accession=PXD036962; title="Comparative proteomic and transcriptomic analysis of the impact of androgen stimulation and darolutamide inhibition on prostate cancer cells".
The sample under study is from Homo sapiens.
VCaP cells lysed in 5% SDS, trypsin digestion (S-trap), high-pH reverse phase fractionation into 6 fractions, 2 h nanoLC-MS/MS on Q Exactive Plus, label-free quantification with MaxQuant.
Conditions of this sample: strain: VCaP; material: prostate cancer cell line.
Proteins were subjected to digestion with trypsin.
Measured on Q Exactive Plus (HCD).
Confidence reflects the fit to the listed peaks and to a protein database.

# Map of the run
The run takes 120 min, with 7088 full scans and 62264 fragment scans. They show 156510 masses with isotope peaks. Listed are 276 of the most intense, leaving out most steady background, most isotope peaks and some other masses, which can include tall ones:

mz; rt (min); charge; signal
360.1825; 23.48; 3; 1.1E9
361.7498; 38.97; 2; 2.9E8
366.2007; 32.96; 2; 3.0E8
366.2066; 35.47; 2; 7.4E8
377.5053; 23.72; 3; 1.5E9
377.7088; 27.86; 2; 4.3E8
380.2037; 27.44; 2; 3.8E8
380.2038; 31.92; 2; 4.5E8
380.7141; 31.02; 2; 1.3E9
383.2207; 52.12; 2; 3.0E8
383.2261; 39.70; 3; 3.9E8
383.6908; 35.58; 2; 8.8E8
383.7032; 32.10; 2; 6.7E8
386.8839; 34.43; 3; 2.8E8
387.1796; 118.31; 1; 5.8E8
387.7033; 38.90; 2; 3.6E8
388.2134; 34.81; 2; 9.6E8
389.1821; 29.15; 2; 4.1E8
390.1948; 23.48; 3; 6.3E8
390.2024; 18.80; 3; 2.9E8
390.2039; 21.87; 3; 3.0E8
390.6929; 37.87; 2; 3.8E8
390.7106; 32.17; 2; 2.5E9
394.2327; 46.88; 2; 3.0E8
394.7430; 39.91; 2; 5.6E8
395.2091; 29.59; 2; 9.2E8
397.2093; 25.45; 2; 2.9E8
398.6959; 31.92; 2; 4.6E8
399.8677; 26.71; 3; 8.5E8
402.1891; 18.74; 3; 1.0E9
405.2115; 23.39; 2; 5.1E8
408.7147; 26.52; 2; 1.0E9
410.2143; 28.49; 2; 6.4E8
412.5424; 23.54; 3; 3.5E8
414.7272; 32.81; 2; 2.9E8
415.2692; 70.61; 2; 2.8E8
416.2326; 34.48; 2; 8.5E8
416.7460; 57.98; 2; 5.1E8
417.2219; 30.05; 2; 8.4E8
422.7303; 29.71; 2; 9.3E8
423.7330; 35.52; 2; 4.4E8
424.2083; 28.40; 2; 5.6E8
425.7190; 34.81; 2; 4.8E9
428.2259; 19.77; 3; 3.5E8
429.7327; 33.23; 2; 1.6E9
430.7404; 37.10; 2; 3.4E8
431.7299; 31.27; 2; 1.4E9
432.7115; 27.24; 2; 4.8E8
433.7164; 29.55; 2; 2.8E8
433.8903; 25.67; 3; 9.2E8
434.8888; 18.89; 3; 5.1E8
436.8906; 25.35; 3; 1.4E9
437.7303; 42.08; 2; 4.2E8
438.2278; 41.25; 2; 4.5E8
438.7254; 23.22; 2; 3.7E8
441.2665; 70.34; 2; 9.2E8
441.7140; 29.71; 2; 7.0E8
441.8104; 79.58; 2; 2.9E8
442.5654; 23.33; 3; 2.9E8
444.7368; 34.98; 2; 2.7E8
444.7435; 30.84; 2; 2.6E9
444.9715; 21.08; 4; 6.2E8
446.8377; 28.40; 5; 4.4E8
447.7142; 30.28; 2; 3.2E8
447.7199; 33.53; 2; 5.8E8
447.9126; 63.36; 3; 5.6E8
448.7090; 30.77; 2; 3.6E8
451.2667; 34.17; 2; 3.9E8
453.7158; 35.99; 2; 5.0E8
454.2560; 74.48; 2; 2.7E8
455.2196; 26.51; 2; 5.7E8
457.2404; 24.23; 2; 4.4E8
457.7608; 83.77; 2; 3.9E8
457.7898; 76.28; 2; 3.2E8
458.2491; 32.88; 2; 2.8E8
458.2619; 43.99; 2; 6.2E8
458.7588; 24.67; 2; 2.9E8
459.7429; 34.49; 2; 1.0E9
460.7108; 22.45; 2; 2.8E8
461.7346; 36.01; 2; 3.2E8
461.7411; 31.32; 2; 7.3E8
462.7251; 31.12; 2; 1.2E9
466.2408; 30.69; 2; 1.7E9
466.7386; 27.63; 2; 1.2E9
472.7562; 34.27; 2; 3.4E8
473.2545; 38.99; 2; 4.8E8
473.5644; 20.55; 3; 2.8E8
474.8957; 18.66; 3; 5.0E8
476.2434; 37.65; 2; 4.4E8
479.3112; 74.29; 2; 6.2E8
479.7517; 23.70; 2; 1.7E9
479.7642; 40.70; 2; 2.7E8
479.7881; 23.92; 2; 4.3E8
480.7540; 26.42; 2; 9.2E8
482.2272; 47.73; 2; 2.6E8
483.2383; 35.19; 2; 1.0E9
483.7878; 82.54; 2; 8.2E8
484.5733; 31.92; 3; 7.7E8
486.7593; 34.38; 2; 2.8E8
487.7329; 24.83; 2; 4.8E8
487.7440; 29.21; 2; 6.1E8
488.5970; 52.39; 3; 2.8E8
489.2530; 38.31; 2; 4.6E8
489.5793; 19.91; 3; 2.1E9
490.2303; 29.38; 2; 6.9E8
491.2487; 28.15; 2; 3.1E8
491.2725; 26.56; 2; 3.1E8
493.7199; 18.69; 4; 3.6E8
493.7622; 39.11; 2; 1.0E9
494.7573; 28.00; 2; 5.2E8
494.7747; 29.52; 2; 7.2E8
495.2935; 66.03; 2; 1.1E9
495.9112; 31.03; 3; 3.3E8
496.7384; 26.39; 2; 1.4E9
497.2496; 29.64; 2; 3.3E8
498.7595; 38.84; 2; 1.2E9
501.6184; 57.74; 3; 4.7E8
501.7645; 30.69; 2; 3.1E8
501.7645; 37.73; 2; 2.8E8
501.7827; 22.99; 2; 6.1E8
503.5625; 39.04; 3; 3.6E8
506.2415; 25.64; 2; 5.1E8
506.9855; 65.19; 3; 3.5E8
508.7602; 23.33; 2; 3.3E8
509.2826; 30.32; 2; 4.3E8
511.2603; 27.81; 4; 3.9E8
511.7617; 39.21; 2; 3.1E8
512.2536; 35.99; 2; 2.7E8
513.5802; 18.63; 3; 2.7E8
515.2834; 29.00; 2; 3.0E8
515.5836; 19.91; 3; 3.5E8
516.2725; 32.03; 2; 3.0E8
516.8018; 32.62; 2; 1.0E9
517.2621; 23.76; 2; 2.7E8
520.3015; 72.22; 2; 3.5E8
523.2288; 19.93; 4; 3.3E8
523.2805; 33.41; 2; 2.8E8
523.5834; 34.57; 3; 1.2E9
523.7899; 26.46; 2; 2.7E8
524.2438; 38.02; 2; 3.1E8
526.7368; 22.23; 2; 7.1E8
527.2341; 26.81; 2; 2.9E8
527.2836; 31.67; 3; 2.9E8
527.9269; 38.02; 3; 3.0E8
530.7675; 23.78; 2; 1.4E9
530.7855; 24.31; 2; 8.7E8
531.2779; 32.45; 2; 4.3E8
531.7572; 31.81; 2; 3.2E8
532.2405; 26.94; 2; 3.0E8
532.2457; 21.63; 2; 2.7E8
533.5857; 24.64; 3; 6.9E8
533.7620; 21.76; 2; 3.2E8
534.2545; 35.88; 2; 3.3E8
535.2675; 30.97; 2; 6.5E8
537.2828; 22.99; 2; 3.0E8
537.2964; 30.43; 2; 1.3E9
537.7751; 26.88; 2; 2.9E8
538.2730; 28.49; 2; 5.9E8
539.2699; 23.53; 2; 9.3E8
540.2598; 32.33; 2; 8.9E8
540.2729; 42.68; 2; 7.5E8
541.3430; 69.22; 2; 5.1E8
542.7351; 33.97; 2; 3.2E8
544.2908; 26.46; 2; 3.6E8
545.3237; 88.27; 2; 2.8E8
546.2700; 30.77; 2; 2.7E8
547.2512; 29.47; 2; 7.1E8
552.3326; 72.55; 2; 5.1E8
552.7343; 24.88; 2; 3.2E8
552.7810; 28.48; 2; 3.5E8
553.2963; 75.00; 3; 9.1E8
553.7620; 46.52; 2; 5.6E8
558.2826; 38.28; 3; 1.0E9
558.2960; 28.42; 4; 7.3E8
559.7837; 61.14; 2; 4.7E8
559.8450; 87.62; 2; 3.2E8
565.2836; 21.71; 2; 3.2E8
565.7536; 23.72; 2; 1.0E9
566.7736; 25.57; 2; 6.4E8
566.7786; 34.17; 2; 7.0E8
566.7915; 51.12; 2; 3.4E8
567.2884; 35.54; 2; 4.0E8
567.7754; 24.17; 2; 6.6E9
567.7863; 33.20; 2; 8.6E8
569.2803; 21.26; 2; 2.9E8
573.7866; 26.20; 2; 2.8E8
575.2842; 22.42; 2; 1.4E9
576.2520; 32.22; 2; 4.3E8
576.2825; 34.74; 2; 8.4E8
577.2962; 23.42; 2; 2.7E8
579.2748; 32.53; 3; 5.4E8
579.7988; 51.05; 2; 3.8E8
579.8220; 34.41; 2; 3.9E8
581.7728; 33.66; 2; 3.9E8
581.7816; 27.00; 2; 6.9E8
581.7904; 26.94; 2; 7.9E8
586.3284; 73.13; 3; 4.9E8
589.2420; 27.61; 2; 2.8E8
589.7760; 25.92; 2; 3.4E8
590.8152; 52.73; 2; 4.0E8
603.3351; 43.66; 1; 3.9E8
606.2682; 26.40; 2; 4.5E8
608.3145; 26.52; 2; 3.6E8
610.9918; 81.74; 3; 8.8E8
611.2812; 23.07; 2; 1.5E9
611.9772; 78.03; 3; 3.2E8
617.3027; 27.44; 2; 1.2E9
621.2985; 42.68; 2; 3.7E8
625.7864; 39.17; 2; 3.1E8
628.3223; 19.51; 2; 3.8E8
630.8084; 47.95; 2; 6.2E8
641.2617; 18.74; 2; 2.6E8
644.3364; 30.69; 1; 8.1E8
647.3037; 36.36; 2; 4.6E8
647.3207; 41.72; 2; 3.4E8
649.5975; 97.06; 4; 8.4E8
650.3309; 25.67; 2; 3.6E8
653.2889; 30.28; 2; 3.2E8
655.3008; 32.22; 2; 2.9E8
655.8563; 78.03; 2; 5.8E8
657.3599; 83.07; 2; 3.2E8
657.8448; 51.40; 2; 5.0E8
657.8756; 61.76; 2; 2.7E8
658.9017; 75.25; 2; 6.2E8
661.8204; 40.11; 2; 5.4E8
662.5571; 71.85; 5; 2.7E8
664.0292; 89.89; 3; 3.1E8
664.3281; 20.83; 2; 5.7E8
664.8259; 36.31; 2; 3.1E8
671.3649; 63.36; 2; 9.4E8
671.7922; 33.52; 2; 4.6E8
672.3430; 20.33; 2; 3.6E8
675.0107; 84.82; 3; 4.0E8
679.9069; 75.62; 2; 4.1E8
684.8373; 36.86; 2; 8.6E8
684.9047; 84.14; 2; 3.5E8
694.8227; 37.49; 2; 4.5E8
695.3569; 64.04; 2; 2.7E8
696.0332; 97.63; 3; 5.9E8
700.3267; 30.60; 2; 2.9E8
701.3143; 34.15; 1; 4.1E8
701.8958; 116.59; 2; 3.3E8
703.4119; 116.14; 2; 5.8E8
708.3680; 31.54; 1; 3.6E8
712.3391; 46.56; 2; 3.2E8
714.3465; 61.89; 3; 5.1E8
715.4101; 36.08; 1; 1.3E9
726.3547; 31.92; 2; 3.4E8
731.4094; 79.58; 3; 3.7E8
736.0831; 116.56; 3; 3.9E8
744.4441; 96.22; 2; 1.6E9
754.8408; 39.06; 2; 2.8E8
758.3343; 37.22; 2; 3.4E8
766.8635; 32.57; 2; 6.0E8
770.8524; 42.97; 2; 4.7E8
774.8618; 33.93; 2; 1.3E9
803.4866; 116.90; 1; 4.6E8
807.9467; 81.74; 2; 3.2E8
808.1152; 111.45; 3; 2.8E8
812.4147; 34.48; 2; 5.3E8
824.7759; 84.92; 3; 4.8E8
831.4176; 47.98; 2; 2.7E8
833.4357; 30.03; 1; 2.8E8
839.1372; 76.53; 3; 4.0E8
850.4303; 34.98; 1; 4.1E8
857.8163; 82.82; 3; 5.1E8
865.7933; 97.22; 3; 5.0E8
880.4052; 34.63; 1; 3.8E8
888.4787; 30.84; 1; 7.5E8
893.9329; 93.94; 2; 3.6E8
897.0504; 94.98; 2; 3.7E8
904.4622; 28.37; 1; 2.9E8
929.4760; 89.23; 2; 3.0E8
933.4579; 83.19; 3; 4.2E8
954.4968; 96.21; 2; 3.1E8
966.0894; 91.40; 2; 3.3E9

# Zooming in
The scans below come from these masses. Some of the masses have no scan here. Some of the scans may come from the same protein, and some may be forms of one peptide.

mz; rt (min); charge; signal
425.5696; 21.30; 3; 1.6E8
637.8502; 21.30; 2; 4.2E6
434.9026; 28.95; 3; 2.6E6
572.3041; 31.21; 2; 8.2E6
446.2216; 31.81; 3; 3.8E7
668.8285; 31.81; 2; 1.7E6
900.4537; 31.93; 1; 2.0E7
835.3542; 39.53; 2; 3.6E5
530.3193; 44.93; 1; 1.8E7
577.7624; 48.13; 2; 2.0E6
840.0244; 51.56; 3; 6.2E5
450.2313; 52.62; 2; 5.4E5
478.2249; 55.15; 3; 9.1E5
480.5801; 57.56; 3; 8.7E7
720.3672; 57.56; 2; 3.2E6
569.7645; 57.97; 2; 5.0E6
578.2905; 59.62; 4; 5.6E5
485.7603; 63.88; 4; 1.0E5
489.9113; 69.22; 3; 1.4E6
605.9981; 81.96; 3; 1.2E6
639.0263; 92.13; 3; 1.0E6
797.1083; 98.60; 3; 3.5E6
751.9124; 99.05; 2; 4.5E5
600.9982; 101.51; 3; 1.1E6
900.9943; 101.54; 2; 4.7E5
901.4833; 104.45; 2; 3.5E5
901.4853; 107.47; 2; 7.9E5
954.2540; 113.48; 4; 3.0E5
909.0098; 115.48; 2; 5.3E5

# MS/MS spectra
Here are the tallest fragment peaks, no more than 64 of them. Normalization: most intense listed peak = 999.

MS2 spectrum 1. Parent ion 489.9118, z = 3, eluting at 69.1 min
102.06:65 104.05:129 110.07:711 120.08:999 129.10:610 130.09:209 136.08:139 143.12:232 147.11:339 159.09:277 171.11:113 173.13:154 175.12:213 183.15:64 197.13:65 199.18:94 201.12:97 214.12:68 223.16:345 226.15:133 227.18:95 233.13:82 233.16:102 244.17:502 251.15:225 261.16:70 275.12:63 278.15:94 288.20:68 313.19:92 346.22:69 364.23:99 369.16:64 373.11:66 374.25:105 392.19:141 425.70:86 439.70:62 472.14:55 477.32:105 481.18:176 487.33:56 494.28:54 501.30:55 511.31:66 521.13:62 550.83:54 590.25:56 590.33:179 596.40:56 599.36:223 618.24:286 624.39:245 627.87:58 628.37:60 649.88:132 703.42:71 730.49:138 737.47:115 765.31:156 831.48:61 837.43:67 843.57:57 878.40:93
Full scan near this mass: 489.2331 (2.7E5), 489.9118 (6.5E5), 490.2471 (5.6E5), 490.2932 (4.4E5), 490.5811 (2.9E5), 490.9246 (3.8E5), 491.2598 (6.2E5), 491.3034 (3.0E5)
Best hit: (+27.99)-EWHHFLVVNMK [good, 85%] / anything else [speculative, 15%]
Fragment annotation: {"y1": 147.11, "y2": 278.15, "y3": 392.19, "y5": 590.33, "y6": 703.42, "b3": 481.18, "b4": 618.24, "b5": 765.31, "b6": 878.40, "b6 2+": 439.70, "y1-H2O": 129.10, "y1-NH3": 130.09, "a4": 590.25, "int. VN": 214.12, "int. FL-CO": 233.16, "int. FL": 261.16, "int. HH": 275.12, "int. VVN": 313.19, "imm. E": 102.06, "imm. M": 104.05, "imm. H": 110.07, "imm. F": 120.08, "imm. W": 159.09}

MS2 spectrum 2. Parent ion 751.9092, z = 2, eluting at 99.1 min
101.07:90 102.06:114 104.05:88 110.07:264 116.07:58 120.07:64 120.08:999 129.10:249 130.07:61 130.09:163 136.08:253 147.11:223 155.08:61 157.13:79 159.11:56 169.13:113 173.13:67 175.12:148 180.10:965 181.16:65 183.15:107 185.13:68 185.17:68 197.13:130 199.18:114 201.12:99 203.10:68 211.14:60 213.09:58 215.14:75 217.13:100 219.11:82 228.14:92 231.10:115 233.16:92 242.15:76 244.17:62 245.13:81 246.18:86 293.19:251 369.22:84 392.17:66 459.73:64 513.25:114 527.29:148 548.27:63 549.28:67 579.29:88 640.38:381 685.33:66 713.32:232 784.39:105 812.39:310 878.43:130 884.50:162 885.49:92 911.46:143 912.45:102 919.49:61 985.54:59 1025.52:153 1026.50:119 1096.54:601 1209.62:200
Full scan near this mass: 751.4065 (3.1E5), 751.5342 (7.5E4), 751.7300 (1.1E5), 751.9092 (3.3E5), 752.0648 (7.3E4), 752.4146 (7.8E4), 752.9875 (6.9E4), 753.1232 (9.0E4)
Best hit: unknown

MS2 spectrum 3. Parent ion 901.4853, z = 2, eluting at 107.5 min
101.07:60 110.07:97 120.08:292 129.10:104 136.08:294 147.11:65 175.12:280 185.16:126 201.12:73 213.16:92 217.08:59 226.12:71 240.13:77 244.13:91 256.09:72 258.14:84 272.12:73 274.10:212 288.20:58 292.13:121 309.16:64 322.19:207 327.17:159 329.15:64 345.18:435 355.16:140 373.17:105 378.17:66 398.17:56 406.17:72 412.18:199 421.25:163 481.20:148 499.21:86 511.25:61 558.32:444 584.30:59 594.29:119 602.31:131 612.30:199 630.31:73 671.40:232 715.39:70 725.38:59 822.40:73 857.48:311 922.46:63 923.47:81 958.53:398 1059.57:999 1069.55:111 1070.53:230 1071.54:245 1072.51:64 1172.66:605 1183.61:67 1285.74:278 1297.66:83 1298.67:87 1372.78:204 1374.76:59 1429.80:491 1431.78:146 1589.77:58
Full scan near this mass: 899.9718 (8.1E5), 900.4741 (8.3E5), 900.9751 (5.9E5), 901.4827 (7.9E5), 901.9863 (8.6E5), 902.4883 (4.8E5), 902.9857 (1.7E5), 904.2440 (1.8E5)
Best hit: TN(+0.98)GVGSLITTWIHVFR [firm, 98%]
Fragment annotation: {"y1": 175.12, "y2": 322.19, "y3": 421.25, "y4": 558.32, "y5": 671.40, "y6": 857.48, "y7": 958.53, "y8": 1059.57, "y9": 1172.66, "y10": 1285.74, "y11": 1372.78, "y12": 1429.80, "y12 2+": 715.39, "b2": 217.08, "b3": 274.10, "b4": 373.17, "b7": 630.31, "b3-H2O": 256.09, "b4-H2O": 355.16, "b5-H2O": 412.18, "b6-H2O": 499.21, "b7-H2O": 612.30, "b8-H2O": 725.38, "a4": 345.18, "a7": 602.31, "int. SL": 201.12, "int. VGS-H2O": 226.12, "int. GSL-H2O": 240.13, "int. VGS": 244.13, "int. GSL": 258.14, "int. N(+0.98)GV": 272.12, "int. N(+0.98)GVG": 329.15, "imm. H": 110.07, "imm. F": 120.08}

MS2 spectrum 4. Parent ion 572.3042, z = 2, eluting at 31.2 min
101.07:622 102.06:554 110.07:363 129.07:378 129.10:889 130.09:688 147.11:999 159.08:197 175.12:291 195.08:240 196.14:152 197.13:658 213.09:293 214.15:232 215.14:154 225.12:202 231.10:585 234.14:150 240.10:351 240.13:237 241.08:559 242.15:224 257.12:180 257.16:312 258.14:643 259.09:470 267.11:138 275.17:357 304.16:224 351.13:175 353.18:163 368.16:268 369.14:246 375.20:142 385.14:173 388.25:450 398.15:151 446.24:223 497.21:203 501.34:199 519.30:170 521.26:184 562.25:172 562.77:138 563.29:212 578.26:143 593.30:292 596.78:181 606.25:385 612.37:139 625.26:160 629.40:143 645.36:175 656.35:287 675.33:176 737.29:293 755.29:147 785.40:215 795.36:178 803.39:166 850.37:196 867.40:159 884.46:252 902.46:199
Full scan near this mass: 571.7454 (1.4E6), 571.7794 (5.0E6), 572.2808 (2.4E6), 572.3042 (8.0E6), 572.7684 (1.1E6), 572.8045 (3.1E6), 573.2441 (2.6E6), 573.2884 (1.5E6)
Best hit: EEQQQLLQK [good, 90%]
Fragment annotation: {"y1": 147.11, "y2": 275.17, "y3": 388.25, "y4": 501.34, "y5": 629.40, "b2": 259.09, "y1-H2O": 129.10, "y1-NH3": 130.09, "y2-H2O": 257.16, "y2-NH3": 258.14, "y5-NH3": 612.37, "b2-H2O": 241.08, "b3-H2O": 369.14, "b5-H2O": 625.26, "a1": 102.06, "a2": 231.10, "precursor-H2O 2+": 563.29, "imm. Q": 101.07}

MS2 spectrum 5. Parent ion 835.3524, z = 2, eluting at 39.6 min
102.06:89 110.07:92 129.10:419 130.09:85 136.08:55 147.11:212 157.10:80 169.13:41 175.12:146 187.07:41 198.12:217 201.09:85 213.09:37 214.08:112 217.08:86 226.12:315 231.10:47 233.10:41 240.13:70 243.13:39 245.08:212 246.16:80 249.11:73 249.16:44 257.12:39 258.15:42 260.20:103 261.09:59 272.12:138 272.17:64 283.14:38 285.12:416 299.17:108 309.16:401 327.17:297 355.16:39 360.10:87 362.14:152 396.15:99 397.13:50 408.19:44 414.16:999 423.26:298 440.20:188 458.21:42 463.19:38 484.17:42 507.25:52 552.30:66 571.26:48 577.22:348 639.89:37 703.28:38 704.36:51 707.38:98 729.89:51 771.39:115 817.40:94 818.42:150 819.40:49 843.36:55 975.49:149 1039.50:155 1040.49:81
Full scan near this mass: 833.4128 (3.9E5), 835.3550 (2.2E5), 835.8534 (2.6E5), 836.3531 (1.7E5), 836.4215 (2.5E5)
Best hit: GVDEDDPVNSAYNM(+15.99)K [firm, 99%]
Fragment annotation: {"y1": 147.11, "y3": 408.19, "y4": 571.26, "y7": 843.36, "y9": 1039.50, "b2": 157.10, "b3": 272.12, "y1-NH3": 130.09, "y4-CH4SO": 507.25, "y9-CH4SO": 975.49, "a2": 129.10, "imm. E": 102.06, "imm. Y": 136.08}

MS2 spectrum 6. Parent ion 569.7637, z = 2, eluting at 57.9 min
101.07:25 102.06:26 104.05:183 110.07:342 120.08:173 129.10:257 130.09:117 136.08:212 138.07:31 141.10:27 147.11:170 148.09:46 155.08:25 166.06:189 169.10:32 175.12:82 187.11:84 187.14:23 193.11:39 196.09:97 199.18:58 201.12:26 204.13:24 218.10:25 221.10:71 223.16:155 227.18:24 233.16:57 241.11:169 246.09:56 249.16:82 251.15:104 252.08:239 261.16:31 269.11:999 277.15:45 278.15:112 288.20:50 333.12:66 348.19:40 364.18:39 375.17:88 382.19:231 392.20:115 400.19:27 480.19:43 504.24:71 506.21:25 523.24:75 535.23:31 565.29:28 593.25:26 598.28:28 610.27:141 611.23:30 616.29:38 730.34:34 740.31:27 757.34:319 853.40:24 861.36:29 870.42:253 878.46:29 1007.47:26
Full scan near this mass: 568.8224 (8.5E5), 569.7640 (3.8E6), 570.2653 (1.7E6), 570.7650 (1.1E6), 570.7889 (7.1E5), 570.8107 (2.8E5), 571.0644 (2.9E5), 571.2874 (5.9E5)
Best hit: MHIFSMNMK [firm, 99%]
Fragment annotation: {"y1": 147.11, "y2": 278.15, "y3": 392.20, "y4": 523.24, "y5": 610.27, "y6": 757.34, "y7": 870.42, "y8": 1007.47, "y8 2+": 504.24, "b2": 269.11, "b3": 382.19, "b5": 616.29, "y1-H2O": 129.10, "y1-NH3": 130.09, "y3-NH3": 375.17, "y4-NH3": 506.21, "y6-NH3": 740.31, "y7-NH3": 853.40, "b3-H2O": 364.18, "b5-H2O": 598.28, "a2": 241.11, "int. MN-CO": 218.10, "int. HI-CO": 223.16, "int. IF-CO": 233.16, "int. MN": 246.09, "int. HI": 251.15, "int. IF": 261.16, "int. SMN": 333.12, "int. IFS": 348.19, "int. FSMN": 480.19, "imm. M": 104.05, "imm. H": 110.07, "imm. F": 120.08}

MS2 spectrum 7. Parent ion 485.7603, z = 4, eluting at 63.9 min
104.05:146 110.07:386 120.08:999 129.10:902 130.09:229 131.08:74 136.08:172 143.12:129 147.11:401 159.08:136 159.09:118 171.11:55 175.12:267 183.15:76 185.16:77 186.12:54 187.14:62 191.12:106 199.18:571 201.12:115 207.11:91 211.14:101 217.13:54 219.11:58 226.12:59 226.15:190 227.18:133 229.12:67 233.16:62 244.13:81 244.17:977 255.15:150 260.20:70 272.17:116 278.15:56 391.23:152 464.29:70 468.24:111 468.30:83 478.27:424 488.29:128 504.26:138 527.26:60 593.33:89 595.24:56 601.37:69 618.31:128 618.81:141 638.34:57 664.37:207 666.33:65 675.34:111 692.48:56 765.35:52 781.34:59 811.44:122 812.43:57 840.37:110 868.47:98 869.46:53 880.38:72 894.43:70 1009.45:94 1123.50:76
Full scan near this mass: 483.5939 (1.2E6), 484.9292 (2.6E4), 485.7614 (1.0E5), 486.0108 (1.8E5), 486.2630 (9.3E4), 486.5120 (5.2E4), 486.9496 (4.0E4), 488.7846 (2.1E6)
Best hit: no reliable match

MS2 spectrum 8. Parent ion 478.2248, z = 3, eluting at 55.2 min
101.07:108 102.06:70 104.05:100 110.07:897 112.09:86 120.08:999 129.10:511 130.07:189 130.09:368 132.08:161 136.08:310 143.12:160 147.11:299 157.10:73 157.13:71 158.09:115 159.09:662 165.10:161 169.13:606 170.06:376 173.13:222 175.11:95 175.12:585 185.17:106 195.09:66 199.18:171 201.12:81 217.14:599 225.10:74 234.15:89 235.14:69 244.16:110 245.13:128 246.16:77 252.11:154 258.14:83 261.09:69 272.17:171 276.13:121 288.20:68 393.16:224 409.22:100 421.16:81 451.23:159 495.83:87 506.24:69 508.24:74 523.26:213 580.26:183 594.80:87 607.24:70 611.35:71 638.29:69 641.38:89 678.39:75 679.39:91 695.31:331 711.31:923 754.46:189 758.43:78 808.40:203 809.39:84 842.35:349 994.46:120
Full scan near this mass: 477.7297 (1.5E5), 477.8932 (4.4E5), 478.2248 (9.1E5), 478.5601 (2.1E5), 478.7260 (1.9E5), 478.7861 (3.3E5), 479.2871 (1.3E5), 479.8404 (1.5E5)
Best hit: WGGHWLGDNYAR via the M+1 peak [firm, 99%]
Fragment annotation: {"y1": 175.12, "y2": 246.16, "y3": 409.22, "y4": 523.26, "y5": 638.29, "y6": 695.31, "y7": 808.40, "y8": 994.46, "y1-NH3": 158.09, "y4-NH3": 506.24, "int. GGH": 252.11, "imm. H": 110.07, "imm. R-NH3": 112.09, "imm. Y": 136.08, "imm. W": 159.09}

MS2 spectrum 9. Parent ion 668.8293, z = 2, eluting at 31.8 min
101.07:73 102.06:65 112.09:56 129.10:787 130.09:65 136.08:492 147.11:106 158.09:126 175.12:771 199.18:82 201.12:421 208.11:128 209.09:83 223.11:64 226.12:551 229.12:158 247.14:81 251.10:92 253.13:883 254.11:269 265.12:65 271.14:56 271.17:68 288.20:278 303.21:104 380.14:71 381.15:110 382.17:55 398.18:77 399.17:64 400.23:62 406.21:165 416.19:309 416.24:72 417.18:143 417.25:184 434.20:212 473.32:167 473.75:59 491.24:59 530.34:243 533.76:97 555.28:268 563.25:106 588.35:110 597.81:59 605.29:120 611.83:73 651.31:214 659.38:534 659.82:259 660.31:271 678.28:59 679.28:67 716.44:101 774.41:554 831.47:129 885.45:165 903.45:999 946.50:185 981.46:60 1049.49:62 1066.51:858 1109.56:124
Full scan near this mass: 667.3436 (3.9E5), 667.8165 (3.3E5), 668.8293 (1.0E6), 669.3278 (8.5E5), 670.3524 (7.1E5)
Best hit: KHHC(+57.02)DLEELR [firm, 98%]
Fragment annotation: {"y1": 175.12, "y2": 288.20, "y3": 417.25, "y5": 659.38, "y6": 774.41, "b4": 563.25, "b5": 678.28, "y1-NH3": 158.09, "y2-NH3": 271.17, "precursor-H2O 2+": 659.82, "precursor-NH3 2+": 660.31, "imm. E": 102.06, "imm. R-NH3": 112.09}

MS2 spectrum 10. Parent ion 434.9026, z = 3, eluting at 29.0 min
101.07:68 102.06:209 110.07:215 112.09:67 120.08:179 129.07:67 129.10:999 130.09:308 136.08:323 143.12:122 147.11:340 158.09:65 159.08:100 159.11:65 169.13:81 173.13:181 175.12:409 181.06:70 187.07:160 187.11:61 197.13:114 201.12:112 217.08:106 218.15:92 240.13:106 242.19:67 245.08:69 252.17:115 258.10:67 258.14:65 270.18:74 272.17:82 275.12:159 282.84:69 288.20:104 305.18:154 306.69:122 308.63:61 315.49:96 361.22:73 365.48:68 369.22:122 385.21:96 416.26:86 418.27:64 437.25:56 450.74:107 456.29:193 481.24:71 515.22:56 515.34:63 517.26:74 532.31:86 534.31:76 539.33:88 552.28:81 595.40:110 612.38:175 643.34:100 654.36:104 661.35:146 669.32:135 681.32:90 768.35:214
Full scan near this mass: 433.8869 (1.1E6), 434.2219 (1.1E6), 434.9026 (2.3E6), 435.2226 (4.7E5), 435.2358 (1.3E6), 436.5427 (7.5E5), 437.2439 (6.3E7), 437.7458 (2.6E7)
Best hit: (+27.99)-KLDEKENLSAK [fair, 70%] / K(+27.99)LDEKENLSAK [speculative, 15%] / anything else [speculative, 15%]
Same sequence; the site is what is uncertain.
Fragment annotation, taking the likeliest candidate: {"y1": 147.11, "y2": 218.15, "y3": 305.18, "y4": 418.27, "y5": 532.31, "y6": 661.35, "y9 2+": 517.26, "b2": 270.18, "b3": 385.21, "y1-NH3": 130.09, "y2-NH3": 201.12, "y5-NH3 2+": 258.14, "y6-H2O": 643.34, "y8-H2O 2+": 450.74, "b2-H2O": 252.17, "a1": 129.10, "a2": 242.19, "imm. E": 102.06}

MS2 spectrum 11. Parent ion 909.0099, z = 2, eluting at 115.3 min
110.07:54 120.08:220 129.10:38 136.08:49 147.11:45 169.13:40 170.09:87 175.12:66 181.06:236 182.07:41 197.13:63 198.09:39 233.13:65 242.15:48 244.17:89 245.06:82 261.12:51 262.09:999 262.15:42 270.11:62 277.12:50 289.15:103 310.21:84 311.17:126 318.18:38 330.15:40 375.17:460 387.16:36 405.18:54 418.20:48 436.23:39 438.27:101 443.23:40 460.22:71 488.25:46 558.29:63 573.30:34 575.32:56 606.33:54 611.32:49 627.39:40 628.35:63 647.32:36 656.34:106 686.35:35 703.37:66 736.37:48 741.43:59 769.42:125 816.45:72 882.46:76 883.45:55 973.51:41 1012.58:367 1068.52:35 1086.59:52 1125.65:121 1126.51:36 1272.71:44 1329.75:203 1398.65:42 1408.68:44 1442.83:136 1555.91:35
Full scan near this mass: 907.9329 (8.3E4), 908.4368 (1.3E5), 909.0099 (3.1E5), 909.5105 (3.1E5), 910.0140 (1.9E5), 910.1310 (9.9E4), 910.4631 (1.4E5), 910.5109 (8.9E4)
Best hit: NM(+15.99)ILGFLPVLQW(+31.99)LPK [good, 90%]
Fragment annotation: {"y1": 147.11, "y2": 244.17, "y4": 575.32, "y5": 703.37, "y6": 816.45, "y8": 1012.58, "y9": 1125.65, "y10": 1272.71, "y11": 1329.75, "y12": 1442.83, "y13": 1555.91, "b2": 262.09, "b3": 375.17, "b4": 488.25, "y1-H2O": 129.10, "y4-NH3": 558.29, "y5-NH3": 686.35, "y10-NH3 2+": 628.35, "b2-CH4SO": 198.09, "b2-NH3": 245.06, "b3-CH4SO": 311.17, "b7-CH4SO": 741.43, "int. PV-CO": 169.13, "int. PV": 197.13, "int. M(+15.99)I-CO": 233.13, "int. LQ": 242.15, "int. M(+15.99)I": 261.12, "int. LPV": 310.21, "int. LGF": 318.18, "int. LQW(+31.99)": 460.22, "int. LQW(+31.99)L": 573.30, "int. PVLQW(+31.99)": 656.34, "int. PVLQW(+31.99)L": 769.42, "imm. F": 120.08}

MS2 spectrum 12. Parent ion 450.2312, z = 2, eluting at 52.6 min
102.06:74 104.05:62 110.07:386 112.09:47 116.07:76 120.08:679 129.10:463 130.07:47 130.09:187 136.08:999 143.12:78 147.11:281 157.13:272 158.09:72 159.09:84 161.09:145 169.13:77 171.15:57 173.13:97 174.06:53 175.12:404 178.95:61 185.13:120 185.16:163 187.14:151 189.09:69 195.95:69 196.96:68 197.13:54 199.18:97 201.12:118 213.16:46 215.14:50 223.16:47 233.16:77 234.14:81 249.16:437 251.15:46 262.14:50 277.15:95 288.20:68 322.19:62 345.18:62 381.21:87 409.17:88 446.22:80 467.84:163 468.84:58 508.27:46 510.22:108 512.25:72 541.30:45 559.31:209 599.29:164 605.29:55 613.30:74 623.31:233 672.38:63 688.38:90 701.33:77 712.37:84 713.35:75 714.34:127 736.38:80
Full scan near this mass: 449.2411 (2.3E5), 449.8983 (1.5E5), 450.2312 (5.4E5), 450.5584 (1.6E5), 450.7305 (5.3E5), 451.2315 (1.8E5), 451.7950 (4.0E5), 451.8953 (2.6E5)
Best hit: YLLTM(+15.99)DK [firm, 99%]
Fragment annotation: {"y1": 147.11, "y2": 262.14, "y3": 409.17, "y4": 510.22, "y5": 623.31, "y6": 736.38, "b2": 277.15, "y1-H2O": 129.10, "y1-NH3": 130.09, "y3-CH4SO": 345.18, "y4-CH4SO": 446.22, "y5-CH4SO": 559.31, "y5-H2O": 605.29, "a2": 249.16, "imm. M": 104.05, "imm. Y": 136.08}
Likely co-fragmented peptide: TSLSMFSK [z=2] - b2 189.09, y2 234.14, y3 381.21, y4 512.25, y5 599.29, y6 712.37

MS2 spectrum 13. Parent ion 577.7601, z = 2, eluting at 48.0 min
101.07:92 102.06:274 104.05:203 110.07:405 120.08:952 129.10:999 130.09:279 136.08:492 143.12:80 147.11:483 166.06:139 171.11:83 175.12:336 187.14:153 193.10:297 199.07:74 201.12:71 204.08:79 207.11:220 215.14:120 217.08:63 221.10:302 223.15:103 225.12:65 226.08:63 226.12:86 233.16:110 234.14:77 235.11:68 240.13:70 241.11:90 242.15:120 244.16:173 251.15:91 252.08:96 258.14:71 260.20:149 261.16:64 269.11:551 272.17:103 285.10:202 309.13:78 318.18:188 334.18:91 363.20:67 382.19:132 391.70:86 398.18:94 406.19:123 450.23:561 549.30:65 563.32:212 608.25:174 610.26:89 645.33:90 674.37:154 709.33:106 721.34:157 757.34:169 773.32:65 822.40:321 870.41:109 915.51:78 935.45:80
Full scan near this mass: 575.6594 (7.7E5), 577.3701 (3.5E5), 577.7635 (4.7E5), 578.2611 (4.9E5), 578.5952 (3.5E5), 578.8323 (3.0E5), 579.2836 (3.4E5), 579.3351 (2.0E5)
Compared with scan 6, the neutral mass is about 15.99 Da heavier. Recurring here: scan 6's y1, y5, y6 and y7. Shifted by that mass: scan 6's b2 to 285.10, b3 to 398.18.
Best hit: M(+15.99)HIFSMNMK [fair, 75%] / MHIFSM(+15.99)NMK [speculative, 15%] / MHIFSMNM(+15.99)K [speculative, 10%]
Same sequence; the site is what is uncertain.
Fragment annotation, taking the likeliest candidate: {"y1": 147.11, "y5": 610.26, "y6": 757.34, "y7": 870.41, "b2": 285.10, "b3": 398.18, "y1-H2O": 129.10, "y1-NH3": 130.09, "b2-CH4SO": 221.10, "b3-CH4SO": 334.18, "imm. M": 104.05, "imm. H": 110.07, "imm. F": 120.08}

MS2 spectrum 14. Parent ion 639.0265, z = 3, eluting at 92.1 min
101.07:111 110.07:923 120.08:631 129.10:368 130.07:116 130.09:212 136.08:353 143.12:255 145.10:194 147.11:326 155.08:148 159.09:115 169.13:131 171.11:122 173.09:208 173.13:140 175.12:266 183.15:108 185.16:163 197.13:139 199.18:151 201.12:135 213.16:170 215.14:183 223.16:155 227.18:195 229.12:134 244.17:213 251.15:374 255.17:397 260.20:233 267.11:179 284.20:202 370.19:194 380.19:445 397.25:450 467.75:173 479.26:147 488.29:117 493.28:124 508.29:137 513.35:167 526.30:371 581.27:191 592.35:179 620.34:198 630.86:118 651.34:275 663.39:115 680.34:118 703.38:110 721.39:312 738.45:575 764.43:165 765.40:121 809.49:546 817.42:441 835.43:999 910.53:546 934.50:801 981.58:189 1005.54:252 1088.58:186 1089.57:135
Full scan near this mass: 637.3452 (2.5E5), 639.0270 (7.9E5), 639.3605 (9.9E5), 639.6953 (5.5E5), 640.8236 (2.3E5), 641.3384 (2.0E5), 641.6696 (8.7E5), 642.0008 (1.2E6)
Best hit: (+27.99)-LIDLHTNVATAVLEHIK [good, 85%] / anything else [speculative, 15%]
Fragment annotation: {"y1": 147.11, "y2": 260.20, "y3": 397.25, "y4": 526.30, "y6": 738.45, "y7": 809.49, "y8": 910.53, "y9": 981.58, "b2": 255.17, "b3": 370.19, "b5": 620.34, "b6": 721.39, "b7": 835.43, "b8": 934.50, "b8 2+": 467.75, "b9": 1005.54, "y1-H2O": 129.10, "y1-NH3": 130.09, "y4-H2O": 508.29, "y14-H2O 2+": 764.43, "b7-H2O": 817.42, "b10-H2O": 1088.58, "a2": 227.18, "a5": 592.35, "int. VA-CO": 143.12, "int. AT-CO": 145.10, "int. AT-H2O": 155.08, "int. VA": 171.11, "int. AT": 173.09, "int. VL-CO": 185.16, "int. ID-CO": 201.12, "int. VL": 213.16, "int. LH-CO": 223.16, "int. ID": 229.12, "int. LH": 251.15, "int. EH": 267.11, "int. AVL": 284.20, "int. LEH": 380.19, "int. IDLH": 479.26, "int. LEHI": 493.28, "imm. H": 110.07}

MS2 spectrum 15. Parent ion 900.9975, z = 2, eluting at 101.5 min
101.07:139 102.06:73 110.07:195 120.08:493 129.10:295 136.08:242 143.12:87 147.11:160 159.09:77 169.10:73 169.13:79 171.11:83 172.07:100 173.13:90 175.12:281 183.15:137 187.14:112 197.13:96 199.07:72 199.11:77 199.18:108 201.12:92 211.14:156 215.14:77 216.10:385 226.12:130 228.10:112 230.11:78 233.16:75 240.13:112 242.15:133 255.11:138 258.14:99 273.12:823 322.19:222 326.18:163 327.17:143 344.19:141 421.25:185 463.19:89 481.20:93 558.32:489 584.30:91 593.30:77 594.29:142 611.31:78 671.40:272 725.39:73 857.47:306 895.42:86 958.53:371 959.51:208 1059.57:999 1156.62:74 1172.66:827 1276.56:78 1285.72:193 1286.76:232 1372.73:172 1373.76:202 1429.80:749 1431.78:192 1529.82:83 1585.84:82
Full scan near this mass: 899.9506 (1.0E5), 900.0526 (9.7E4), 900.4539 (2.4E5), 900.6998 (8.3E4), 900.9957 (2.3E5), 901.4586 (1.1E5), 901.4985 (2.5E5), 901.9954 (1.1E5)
Relative to scan 3, the neutral mass is about 0.98 Da lighter. Shared peaks include that scan's y3, y4, y5, y6, y7, y8, y9 and y12.
Best hit: TNGVGSLITTWIHVFR [firm, 99%]
Fragment annotation: {"y1": 175.12, "y2": 322.19, "y3": 421.25, "y4": 558.32, "y5": 671.40, "y6": 857.47, "y7": 958.53, "y8": 1059.57, "y9": 1172.66, "y12": 1429.80, "b2": 216.10, "b3": 273.12, "b2-NH3": 199.07, "b3-H2O": 255.11, "b7-H2O": 611.31, "b8-NH3": 725.39, "int. NG": 172.07, "int. SL-CO": 173.13, "int. IT-CO": 187.14, "int. IT-H2O": 197.13, "int. SL": 201.12, "int. IT": 215.14, "int. GSL-H2O": 240.13, "int. GSL": 258.14, "imm. H": 110.07, "imm. F": 120.08, "imm. W": 159.09}

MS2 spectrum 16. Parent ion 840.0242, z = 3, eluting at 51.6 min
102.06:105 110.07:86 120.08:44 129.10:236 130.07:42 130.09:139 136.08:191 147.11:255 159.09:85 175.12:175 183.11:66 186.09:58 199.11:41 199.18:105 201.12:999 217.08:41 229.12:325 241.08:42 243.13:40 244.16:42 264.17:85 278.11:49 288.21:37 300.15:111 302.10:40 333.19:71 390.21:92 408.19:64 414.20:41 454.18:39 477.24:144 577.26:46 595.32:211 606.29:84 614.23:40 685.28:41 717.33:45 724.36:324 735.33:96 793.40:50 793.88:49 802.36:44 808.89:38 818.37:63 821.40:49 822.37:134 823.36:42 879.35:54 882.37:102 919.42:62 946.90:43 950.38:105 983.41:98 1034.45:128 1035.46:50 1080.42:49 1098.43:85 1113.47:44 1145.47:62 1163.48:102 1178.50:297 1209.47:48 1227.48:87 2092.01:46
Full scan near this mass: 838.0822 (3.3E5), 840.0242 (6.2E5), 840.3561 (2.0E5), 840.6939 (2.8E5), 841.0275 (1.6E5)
Best hit: DIANYNKEDDIEDTM(+15.99)EESGWK [firm, 99%]
Fragment annotation: {"y1": 147.11, "y2": 333.19, "y3": 390.21, "y4": 477.24, "y5": 606.29, "y6": 735.33, "y7": 882.37, "y8": 983.41, "y9": 1098.43, "y10": 1227.48, "y19 2+": 1145.47, "b2": 229.12, "b3": 300.15, "b5": 577.26, "b10": 1178.50, "y1-H2O": 129.10, "y1-NH3": 130.09, "y6-H2O": 717.33, "y7-CH4SO": 818.37, "y9-CH4SO": 1034.45, "y9-H2O": 1080.42, "y10-CH4SO": 1163.48, "y10-H2O": 1209.47, "y19-CH4SO 2+": 1113.47, "a2": 201.12, "int. AN": 186.09, "int. DT": 217.08, "int. IE": 243.13, "int. NY": 278.11, "imm. E": 102.06, "imm. Y": 136.08, "imm. W": 159.09}

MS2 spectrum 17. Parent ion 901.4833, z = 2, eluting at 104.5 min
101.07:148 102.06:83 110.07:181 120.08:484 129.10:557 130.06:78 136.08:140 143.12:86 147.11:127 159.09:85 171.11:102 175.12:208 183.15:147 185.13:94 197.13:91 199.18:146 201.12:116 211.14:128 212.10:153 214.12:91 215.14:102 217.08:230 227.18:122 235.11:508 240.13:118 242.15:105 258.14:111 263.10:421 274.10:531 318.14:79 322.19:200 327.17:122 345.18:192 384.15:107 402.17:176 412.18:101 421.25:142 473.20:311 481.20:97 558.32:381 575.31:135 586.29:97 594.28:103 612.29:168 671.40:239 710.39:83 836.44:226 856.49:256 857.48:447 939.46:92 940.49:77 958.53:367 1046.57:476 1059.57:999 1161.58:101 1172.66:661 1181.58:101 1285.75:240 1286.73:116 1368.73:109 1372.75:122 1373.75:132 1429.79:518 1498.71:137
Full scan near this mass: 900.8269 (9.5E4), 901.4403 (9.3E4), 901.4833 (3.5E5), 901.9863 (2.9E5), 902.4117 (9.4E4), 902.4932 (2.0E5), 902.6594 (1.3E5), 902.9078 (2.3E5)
The same precursor as scan 3, but 3 min earlier. The peaks in common include scan 3's y4, y5, y6, y7, y8, y9, y10 and y12.
Best hit: TN(+0.98)GVGSLITTWIHVFR [firm, 98%]
Fragment annotation: {"y1": 175.12, "y2": 322.19, "y3": 421.25, "y4": 558.32, "y5": 671.40, "y6": 857.48, "y7": 958.53, "y8": 1059.57, "y9": 1172.66, "y10": 1285.75, "y12": 1429.79, "b2": 217.08, "b3": 274.10, "b5-H2O": 412.18, "b7-H2O": 612.29, "int. IT-H2O": 197.13, "int. LI-CO": 199.18, "int. SL": 201.12, "int. GVG": 214.12, "int. IT": 215.14, "int. LI": 227.18, "int. GSL-H2O": 240.13, "int. GSL": 258.14, "imm. H": 110.07, "imm. F": 120.08, "imm. W": 159.09}

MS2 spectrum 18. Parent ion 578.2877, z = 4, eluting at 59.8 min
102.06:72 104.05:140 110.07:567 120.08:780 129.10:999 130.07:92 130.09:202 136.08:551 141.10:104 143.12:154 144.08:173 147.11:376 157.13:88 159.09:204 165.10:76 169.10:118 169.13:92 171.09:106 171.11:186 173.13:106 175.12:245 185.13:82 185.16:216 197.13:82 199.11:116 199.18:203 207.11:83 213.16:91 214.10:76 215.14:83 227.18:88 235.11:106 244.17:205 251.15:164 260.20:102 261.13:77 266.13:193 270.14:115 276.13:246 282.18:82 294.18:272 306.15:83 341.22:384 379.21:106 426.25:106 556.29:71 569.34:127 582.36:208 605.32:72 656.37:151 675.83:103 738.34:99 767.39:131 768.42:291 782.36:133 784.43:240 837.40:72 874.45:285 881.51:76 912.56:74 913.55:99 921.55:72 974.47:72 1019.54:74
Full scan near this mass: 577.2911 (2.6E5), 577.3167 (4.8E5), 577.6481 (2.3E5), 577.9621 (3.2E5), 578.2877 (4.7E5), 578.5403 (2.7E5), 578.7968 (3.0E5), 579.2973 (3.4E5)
Best hit: LHENYNSSIAGHIPTGFMPPK [good, 90%]
Fragment annotation: {"y1": 147.11, "y2": 244.17, "y3": 341.22, "y3 2+": 171.11, "y8": 874.45, "b2": 251.15, "y1-H2O": 129.10, "y1-NH3": 130.09, "b16-H2O 2+": 837.40, "int. AGH": 266.13, "int. TGF": 306.15, "int. IAGH": 379.21, "imm. E": 102.06, "imm. M": 104.05, "imm. H": 110.07, "imm. F": 120.08, "imm. Y": 136.08}

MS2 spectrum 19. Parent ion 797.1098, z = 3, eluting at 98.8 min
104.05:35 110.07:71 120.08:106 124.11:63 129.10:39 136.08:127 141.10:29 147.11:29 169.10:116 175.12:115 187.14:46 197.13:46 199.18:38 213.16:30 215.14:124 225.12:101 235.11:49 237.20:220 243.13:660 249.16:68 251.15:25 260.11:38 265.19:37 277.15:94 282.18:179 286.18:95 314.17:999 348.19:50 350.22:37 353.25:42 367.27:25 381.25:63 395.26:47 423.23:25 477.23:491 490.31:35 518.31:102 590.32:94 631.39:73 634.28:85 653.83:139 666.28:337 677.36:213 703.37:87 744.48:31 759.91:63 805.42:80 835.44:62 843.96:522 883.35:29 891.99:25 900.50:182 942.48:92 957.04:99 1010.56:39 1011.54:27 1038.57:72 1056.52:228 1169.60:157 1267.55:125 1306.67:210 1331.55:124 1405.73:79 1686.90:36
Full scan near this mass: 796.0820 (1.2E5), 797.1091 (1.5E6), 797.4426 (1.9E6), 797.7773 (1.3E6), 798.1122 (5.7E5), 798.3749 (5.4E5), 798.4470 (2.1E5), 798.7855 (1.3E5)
Best hit: (+27.99)-TLAYLLPAIVHINHQPYLER [good, 90%]
Fragment annotation: {"y1": 175.12, "y5": 677.36, "y6": 805.42, "y7": 942.48, "y8": 1056.52, "y9": 1169.60, "y10": 1306.67, "y10 2+": 653.83, "y11": 1405.73, "y11 2+": 703.37, "y12 2+": 759.91, "y14": 1686.90, "y14 2+": 843.96, "y15 2+": 900.50, "y16 2+": 957.04, "y17 2+": 1038.57, "b2": 243.13, "b3": 314.17, "b4": 477.23, "b5": 590.32, "y14-NH3 2+": 835.44, "y15-NH3 2+": 891.99, "b2-H2O": 225.12, "a2": 215.14, "a3": 286.18, "int. PA-CO": 141.10, "int. PA": 169.10, "int. IV": 213.16, "int. AY": 235.11, "int. YL-CO": 249.16, "int. HI": 251.15, "int. YL": 277.15, "int. LPA": 282.18, "int. LAY": 348.19, "int. IVH": 350.22, "int. PAIV": 381.25, "int. LLPA": 395.26, "int. PAIVH": 518.31, "int. PAIVHI": 631.39, "imm. H": 110.07, "imm. Y": 136.08}

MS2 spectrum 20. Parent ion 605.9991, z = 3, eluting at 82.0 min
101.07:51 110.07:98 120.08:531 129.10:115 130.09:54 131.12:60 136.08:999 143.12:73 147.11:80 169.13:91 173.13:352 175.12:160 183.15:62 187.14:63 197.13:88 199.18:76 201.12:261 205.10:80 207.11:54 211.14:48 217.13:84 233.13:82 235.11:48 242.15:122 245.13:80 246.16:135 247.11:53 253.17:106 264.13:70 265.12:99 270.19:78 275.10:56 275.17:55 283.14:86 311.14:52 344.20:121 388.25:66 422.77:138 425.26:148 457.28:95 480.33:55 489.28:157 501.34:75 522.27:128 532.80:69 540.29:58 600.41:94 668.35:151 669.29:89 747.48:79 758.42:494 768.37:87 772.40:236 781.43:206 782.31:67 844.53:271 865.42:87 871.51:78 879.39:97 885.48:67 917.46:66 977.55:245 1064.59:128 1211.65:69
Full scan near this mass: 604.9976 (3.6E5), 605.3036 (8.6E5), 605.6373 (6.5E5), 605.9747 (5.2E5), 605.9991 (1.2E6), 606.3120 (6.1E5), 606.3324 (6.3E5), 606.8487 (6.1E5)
Best hit: SLIQYFSPVIQDHLR [firm, 99%]
Fragment annotation: {"y1": 175.12, "y3": 425.26, "y4": 540.29, "y5": 668.35, "y6": 781.43, "y8": 977.55, "y8 2+": 489.28, "y9": 1064.59, "y9 2+": 532.80, "y10": 1211.65, "b2": 201.12, "y2-H2O": 270.19, "a2": 173.13, "int. PV-CO": 169.13, "int. PV": 197.13, "int. FS-CO": 207.11, "int. FS": 235.11, "int. IQ": 242.15, "int. YF-CO": 283.14, "int. YF": 311.14, "imm. Q": 101.07, "imm. H": 110.07, "imm. F": 120.08, "imm. Y": 136.08}

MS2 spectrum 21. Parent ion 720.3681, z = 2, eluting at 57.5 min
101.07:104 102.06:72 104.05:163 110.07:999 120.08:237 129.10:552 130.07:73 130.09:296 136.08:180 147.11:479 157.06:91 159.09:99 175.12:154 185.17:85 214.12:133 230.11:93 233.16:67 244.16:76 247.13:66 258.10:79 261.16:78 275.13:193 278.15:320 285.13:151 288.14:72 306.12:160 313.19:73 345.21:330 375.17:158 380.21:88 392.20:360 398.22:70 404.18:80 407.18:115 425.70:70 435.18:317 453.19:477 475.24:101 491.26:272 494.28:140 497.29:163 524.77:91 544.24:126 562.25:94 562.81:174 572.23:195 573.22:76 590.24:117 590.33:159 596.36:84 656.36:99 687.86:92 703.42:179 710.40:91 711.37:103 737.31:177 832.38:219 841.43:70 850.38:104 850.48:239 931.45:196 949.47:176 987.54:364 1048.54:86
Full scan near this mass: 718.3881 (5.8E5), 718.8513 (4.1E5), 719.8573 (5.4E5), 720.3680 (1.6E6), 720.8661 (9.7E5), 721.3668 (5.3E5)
Relative to scan 1, the neutral mass is about 27.99 Da lighter. The peaks in common include that scan's y1, y2, y3, y5 and y6. Moved by the same mass, divided by the ion's charge: scan 1's b3 to 453.19, b4 to 590.24, b5 to 737.31, b6 2+ to 425.70.
Best hit: EWHHFLVVNMK [firm, 99%]
Fragment annotation: {"y1": 147.11, "y2": 278.15, "y3": 392.20, "y4": 491.26, "y5": 590.33, "y6": 703.42, "y7": 850.48, "y8": 987.54, "y8 2+": 494.28, "y9 2+": 562.81, "b3": 453.19, "b4": 590.24, "b5": 737.31, "b6 2+": 425.70, "b7": 949.47, "b7 2+": 475.24, "b8": 1048.54, "b8 2+": 524.77, "y1-H2O": 129.10, "y1-NH3": 130.09, "y3-NH3": 375.17, "b3-H2O": 435.18, "b4-H2O": 572.23, "b6-H2O": 832.38, "b7-H2O": 931.45, "a1": 102.06, "a2": 288.14, "a4": 562.25, "int. VN": 214.12, "int. FL-CO": 233.16, "int. HH-CO": 247.13, "int. FL": 261.16, "int. HH": 275.13, "int. HF": 285.13, "int. VVN": 313.19, "int. HFL": 398.22, "int. HFLV": 497.29, "imm. M": 104.05, "imm. H": 110.07, "imm. F": 120.08, "imm. W": 159.09}

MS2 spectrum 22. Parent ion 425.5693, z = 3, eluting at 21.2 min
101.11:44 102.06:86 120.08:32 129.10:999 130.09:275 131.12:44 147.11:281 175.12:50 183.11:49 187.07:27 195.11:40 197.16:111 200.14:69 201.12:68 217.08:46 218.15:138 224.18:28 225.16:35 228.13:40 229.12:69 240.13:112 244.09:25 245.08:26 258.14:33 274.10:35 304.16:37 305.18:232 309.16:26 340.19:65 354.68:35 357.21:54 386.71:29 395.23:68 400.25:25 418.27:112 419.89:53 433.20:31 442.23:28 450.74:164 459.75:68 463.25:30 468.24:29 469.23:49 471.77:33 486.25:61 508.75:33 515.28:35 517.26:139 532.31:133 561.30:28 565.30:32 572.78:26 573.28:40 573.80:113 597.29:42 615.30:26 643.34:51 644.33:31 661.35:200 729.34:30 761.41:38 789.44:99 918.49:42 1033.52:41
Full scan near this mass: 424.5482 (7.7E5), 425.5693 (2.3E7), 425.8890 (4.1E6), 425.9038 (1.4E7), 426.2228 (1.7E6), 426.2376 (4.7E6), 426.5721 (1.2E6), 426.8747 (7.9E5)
Best hit: KLDEKENLSAK [firm, 99%]
Fragment annotation: {"y1": 147.11, "y2": 218.15, "y3": 305.18, "y4": 418.27, "y5": 532.31, "y6": 661.35, "y7": 789.44, "y7 2+": 395.23, "y8": 918.49, "y8 2+": 459.75, "y9": 1033.52, "y9 2+": 517.26, "y10 2+": 573.80, "b3": 357.21, "b4": 486.25, "y1-H2O": 129.10, "y1-NH3": 130.09, "y2-H2O": 200.14, "y2-NH3": 201.12, "y4-H2O": 400.25, "y5-NH3": 515.28, "y5-NH3 2+": 258.14, "y6-H2O": 643.34, "y7-NH3 2+": 386.71, "y8-H2O 2+": 450.74, "y9-NH3 2+": 508.75, "b2-H2O": 224.18, "b2-NH3": 225.16, "b3-NH3": 340.19, "b4-H2O": 468.24, "b4-NH3": 469.23, "a1": 101.11, "precursor-NH3 3+": 419.89, "int. DE-CO": 217.08, "int. NL": 228.13, "int. LD": 229.12, "int. EN": 244.09, "int. DE": 245.08, "imm. E": 102.06}

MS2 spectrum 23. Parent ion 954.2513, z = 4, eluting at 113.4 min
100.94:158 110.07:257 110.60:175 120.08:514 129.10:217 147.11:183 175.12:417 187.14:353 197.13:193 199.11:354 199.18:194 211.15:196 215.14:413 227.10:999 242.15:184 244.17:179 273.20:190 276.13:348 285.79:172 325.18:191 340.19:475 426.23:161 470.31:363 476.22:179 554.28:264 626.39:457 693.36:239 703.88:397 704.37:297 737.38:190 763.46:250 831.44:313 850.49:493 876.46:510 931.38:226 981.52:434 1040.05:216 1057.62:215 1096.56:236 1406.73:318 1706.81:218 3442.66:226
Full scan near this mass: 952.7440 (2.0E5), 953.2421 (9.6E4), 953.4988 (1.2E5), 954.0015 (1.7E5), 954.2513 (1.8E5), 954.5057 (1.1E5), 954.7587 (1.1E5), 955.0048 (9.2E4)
Best hit: LTPELFDSQPDLLHQLVTLMN(+0.98)PNTLMSHGVPVVR via the M+1 peak [fair, 75%] / LTPELFDSQPDLLHQLVTLMNPNTLMSHGVPVVR via the M+2 peak [speculative, 5%] / anything else [speculative, 20%]
Either deamidation, or the instrument picked a heavier isotope.
Fragment annotation, taking the likeliest candidate: {"y1": 175.12, "y4": 470.31, "y6": 626.39, "y7": 763.46, "y8": 850.49, "y9": 981.52, "y13": 1406.73, "y13 2+": 703.88, "y19 2+": 1040.05, "b2": 215.14, "b2-H2O": 197.13, "a2": 187.14, "int. TP": 199.11, "int. PE": 227.10, "int. QL": 242.15, "int. PEL": 340.19, "int. PNTL": 426.23, "int. PDLLHQ": 704.37, "imm. H": 110.07, "imm. F": 120.08}

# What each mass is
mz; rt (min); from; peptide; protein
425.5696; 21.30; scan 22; KLDEKENLSAK; UBA2
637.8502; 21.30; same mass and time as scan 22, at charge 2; KLDEKENLSAK; UBA2
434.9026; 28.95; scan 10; (+27.99)-KLDEKENLSAK (site uncertain); UBA2
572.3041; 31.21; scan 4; EEQQQLLQK; -
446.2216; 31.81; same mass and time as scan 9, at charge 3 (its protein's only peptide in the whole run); KHHC(+57.02)DLEELR; SKIDA1 (rests on one peptide)
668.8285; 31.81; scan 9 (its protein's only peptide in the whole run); KHHC(+57.02)DLEELR; SKIDA1 (rests on one peptide)
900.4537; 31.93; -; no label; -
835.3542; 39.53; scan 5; GVDEDDPVNSAYNM(+15.99)K; SPG11
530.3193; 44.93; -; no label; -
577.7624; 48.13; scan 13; M(+15.99)HIFSMNMK (site uncertain); UBA2
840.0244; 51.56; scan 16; DIANYNKEDDIEDTM(+15.99)EESGWK; TM9SF4
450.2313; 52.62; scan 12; YLLTM(+15.99)DK; UBA2
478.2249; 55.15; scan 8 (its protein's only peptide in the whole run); WGGHWLGDNYAR via the M+1 peak; SI (rests on one peptide)
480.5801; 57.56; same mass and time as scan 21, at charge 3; EWHHFLVVNMK; PEBP1
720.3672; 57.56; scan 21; EWHHFLVVNMK; PEBP1
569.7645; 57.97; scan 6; MHIFSMNMK; UBA2
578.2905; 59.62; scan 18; LHENYNSSIAGHIPTGFMPPK; SLC26A2
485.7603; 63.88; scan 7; no label; -
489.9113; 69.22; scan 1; (+27.99)-EWHHFLVVNMK; PEBP1
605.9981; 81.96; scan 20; SLIQYFSPVIQDHLR; SPG11
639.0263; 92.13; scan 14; (+27.99)-LIDLHTNVATAVLEHIK; SCFD1
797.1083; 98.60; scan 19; (+27.99)-TLAYLLPAIVHINHQPYLER; DDX17
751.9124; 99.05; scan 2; no label; -
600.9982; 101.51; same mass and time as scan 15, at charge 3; TNGVGSLITTWIHVFR; SLC26A2
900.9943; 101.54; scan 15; TNGVGSLITTWIHVFR; SLC26A2
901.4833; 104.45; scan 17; TN(+0.98)GVGSLITTWIHVFR; SLC26A2
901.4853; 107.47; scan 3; TN(+0.98)GVGSLITTWIHVFR; SLC26A2
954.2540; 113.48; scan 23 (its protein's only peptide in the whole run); LTPELFDSQPDLLHQLVTLMN(+0.98)PNTLMSHGVPVVR via the M+1 peak (uncertain); KDM5C (or a close relative), if the peptide is right (rests on one peptide)
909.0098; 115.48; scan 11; NM(+15.99)ILGFLPVLQW(+31.99)LPK; SLC26A2

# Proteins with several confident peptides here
- Scans 3, 11, 15, 17 and 18: 3 peptides of Sulfate transporter (SLC26A2, P50443). These scans cover residues 87-101, 280-295 and 352-372 of its 739 residues.
- Scans 5 and 20: 2 peptides of Spatacsin (SPG11, Q96JI7). These scans cover residues 312-326 and 1390-1404 of its 2443 residues.
- Scans 6, 10, 12, 13 and 22: 3 peptides of SUMO-activating enzyme subunit 2 (UBA2, Q9UBT2). These scans cover residues 265-271, 363-371 and 613-623 of its 640 residues.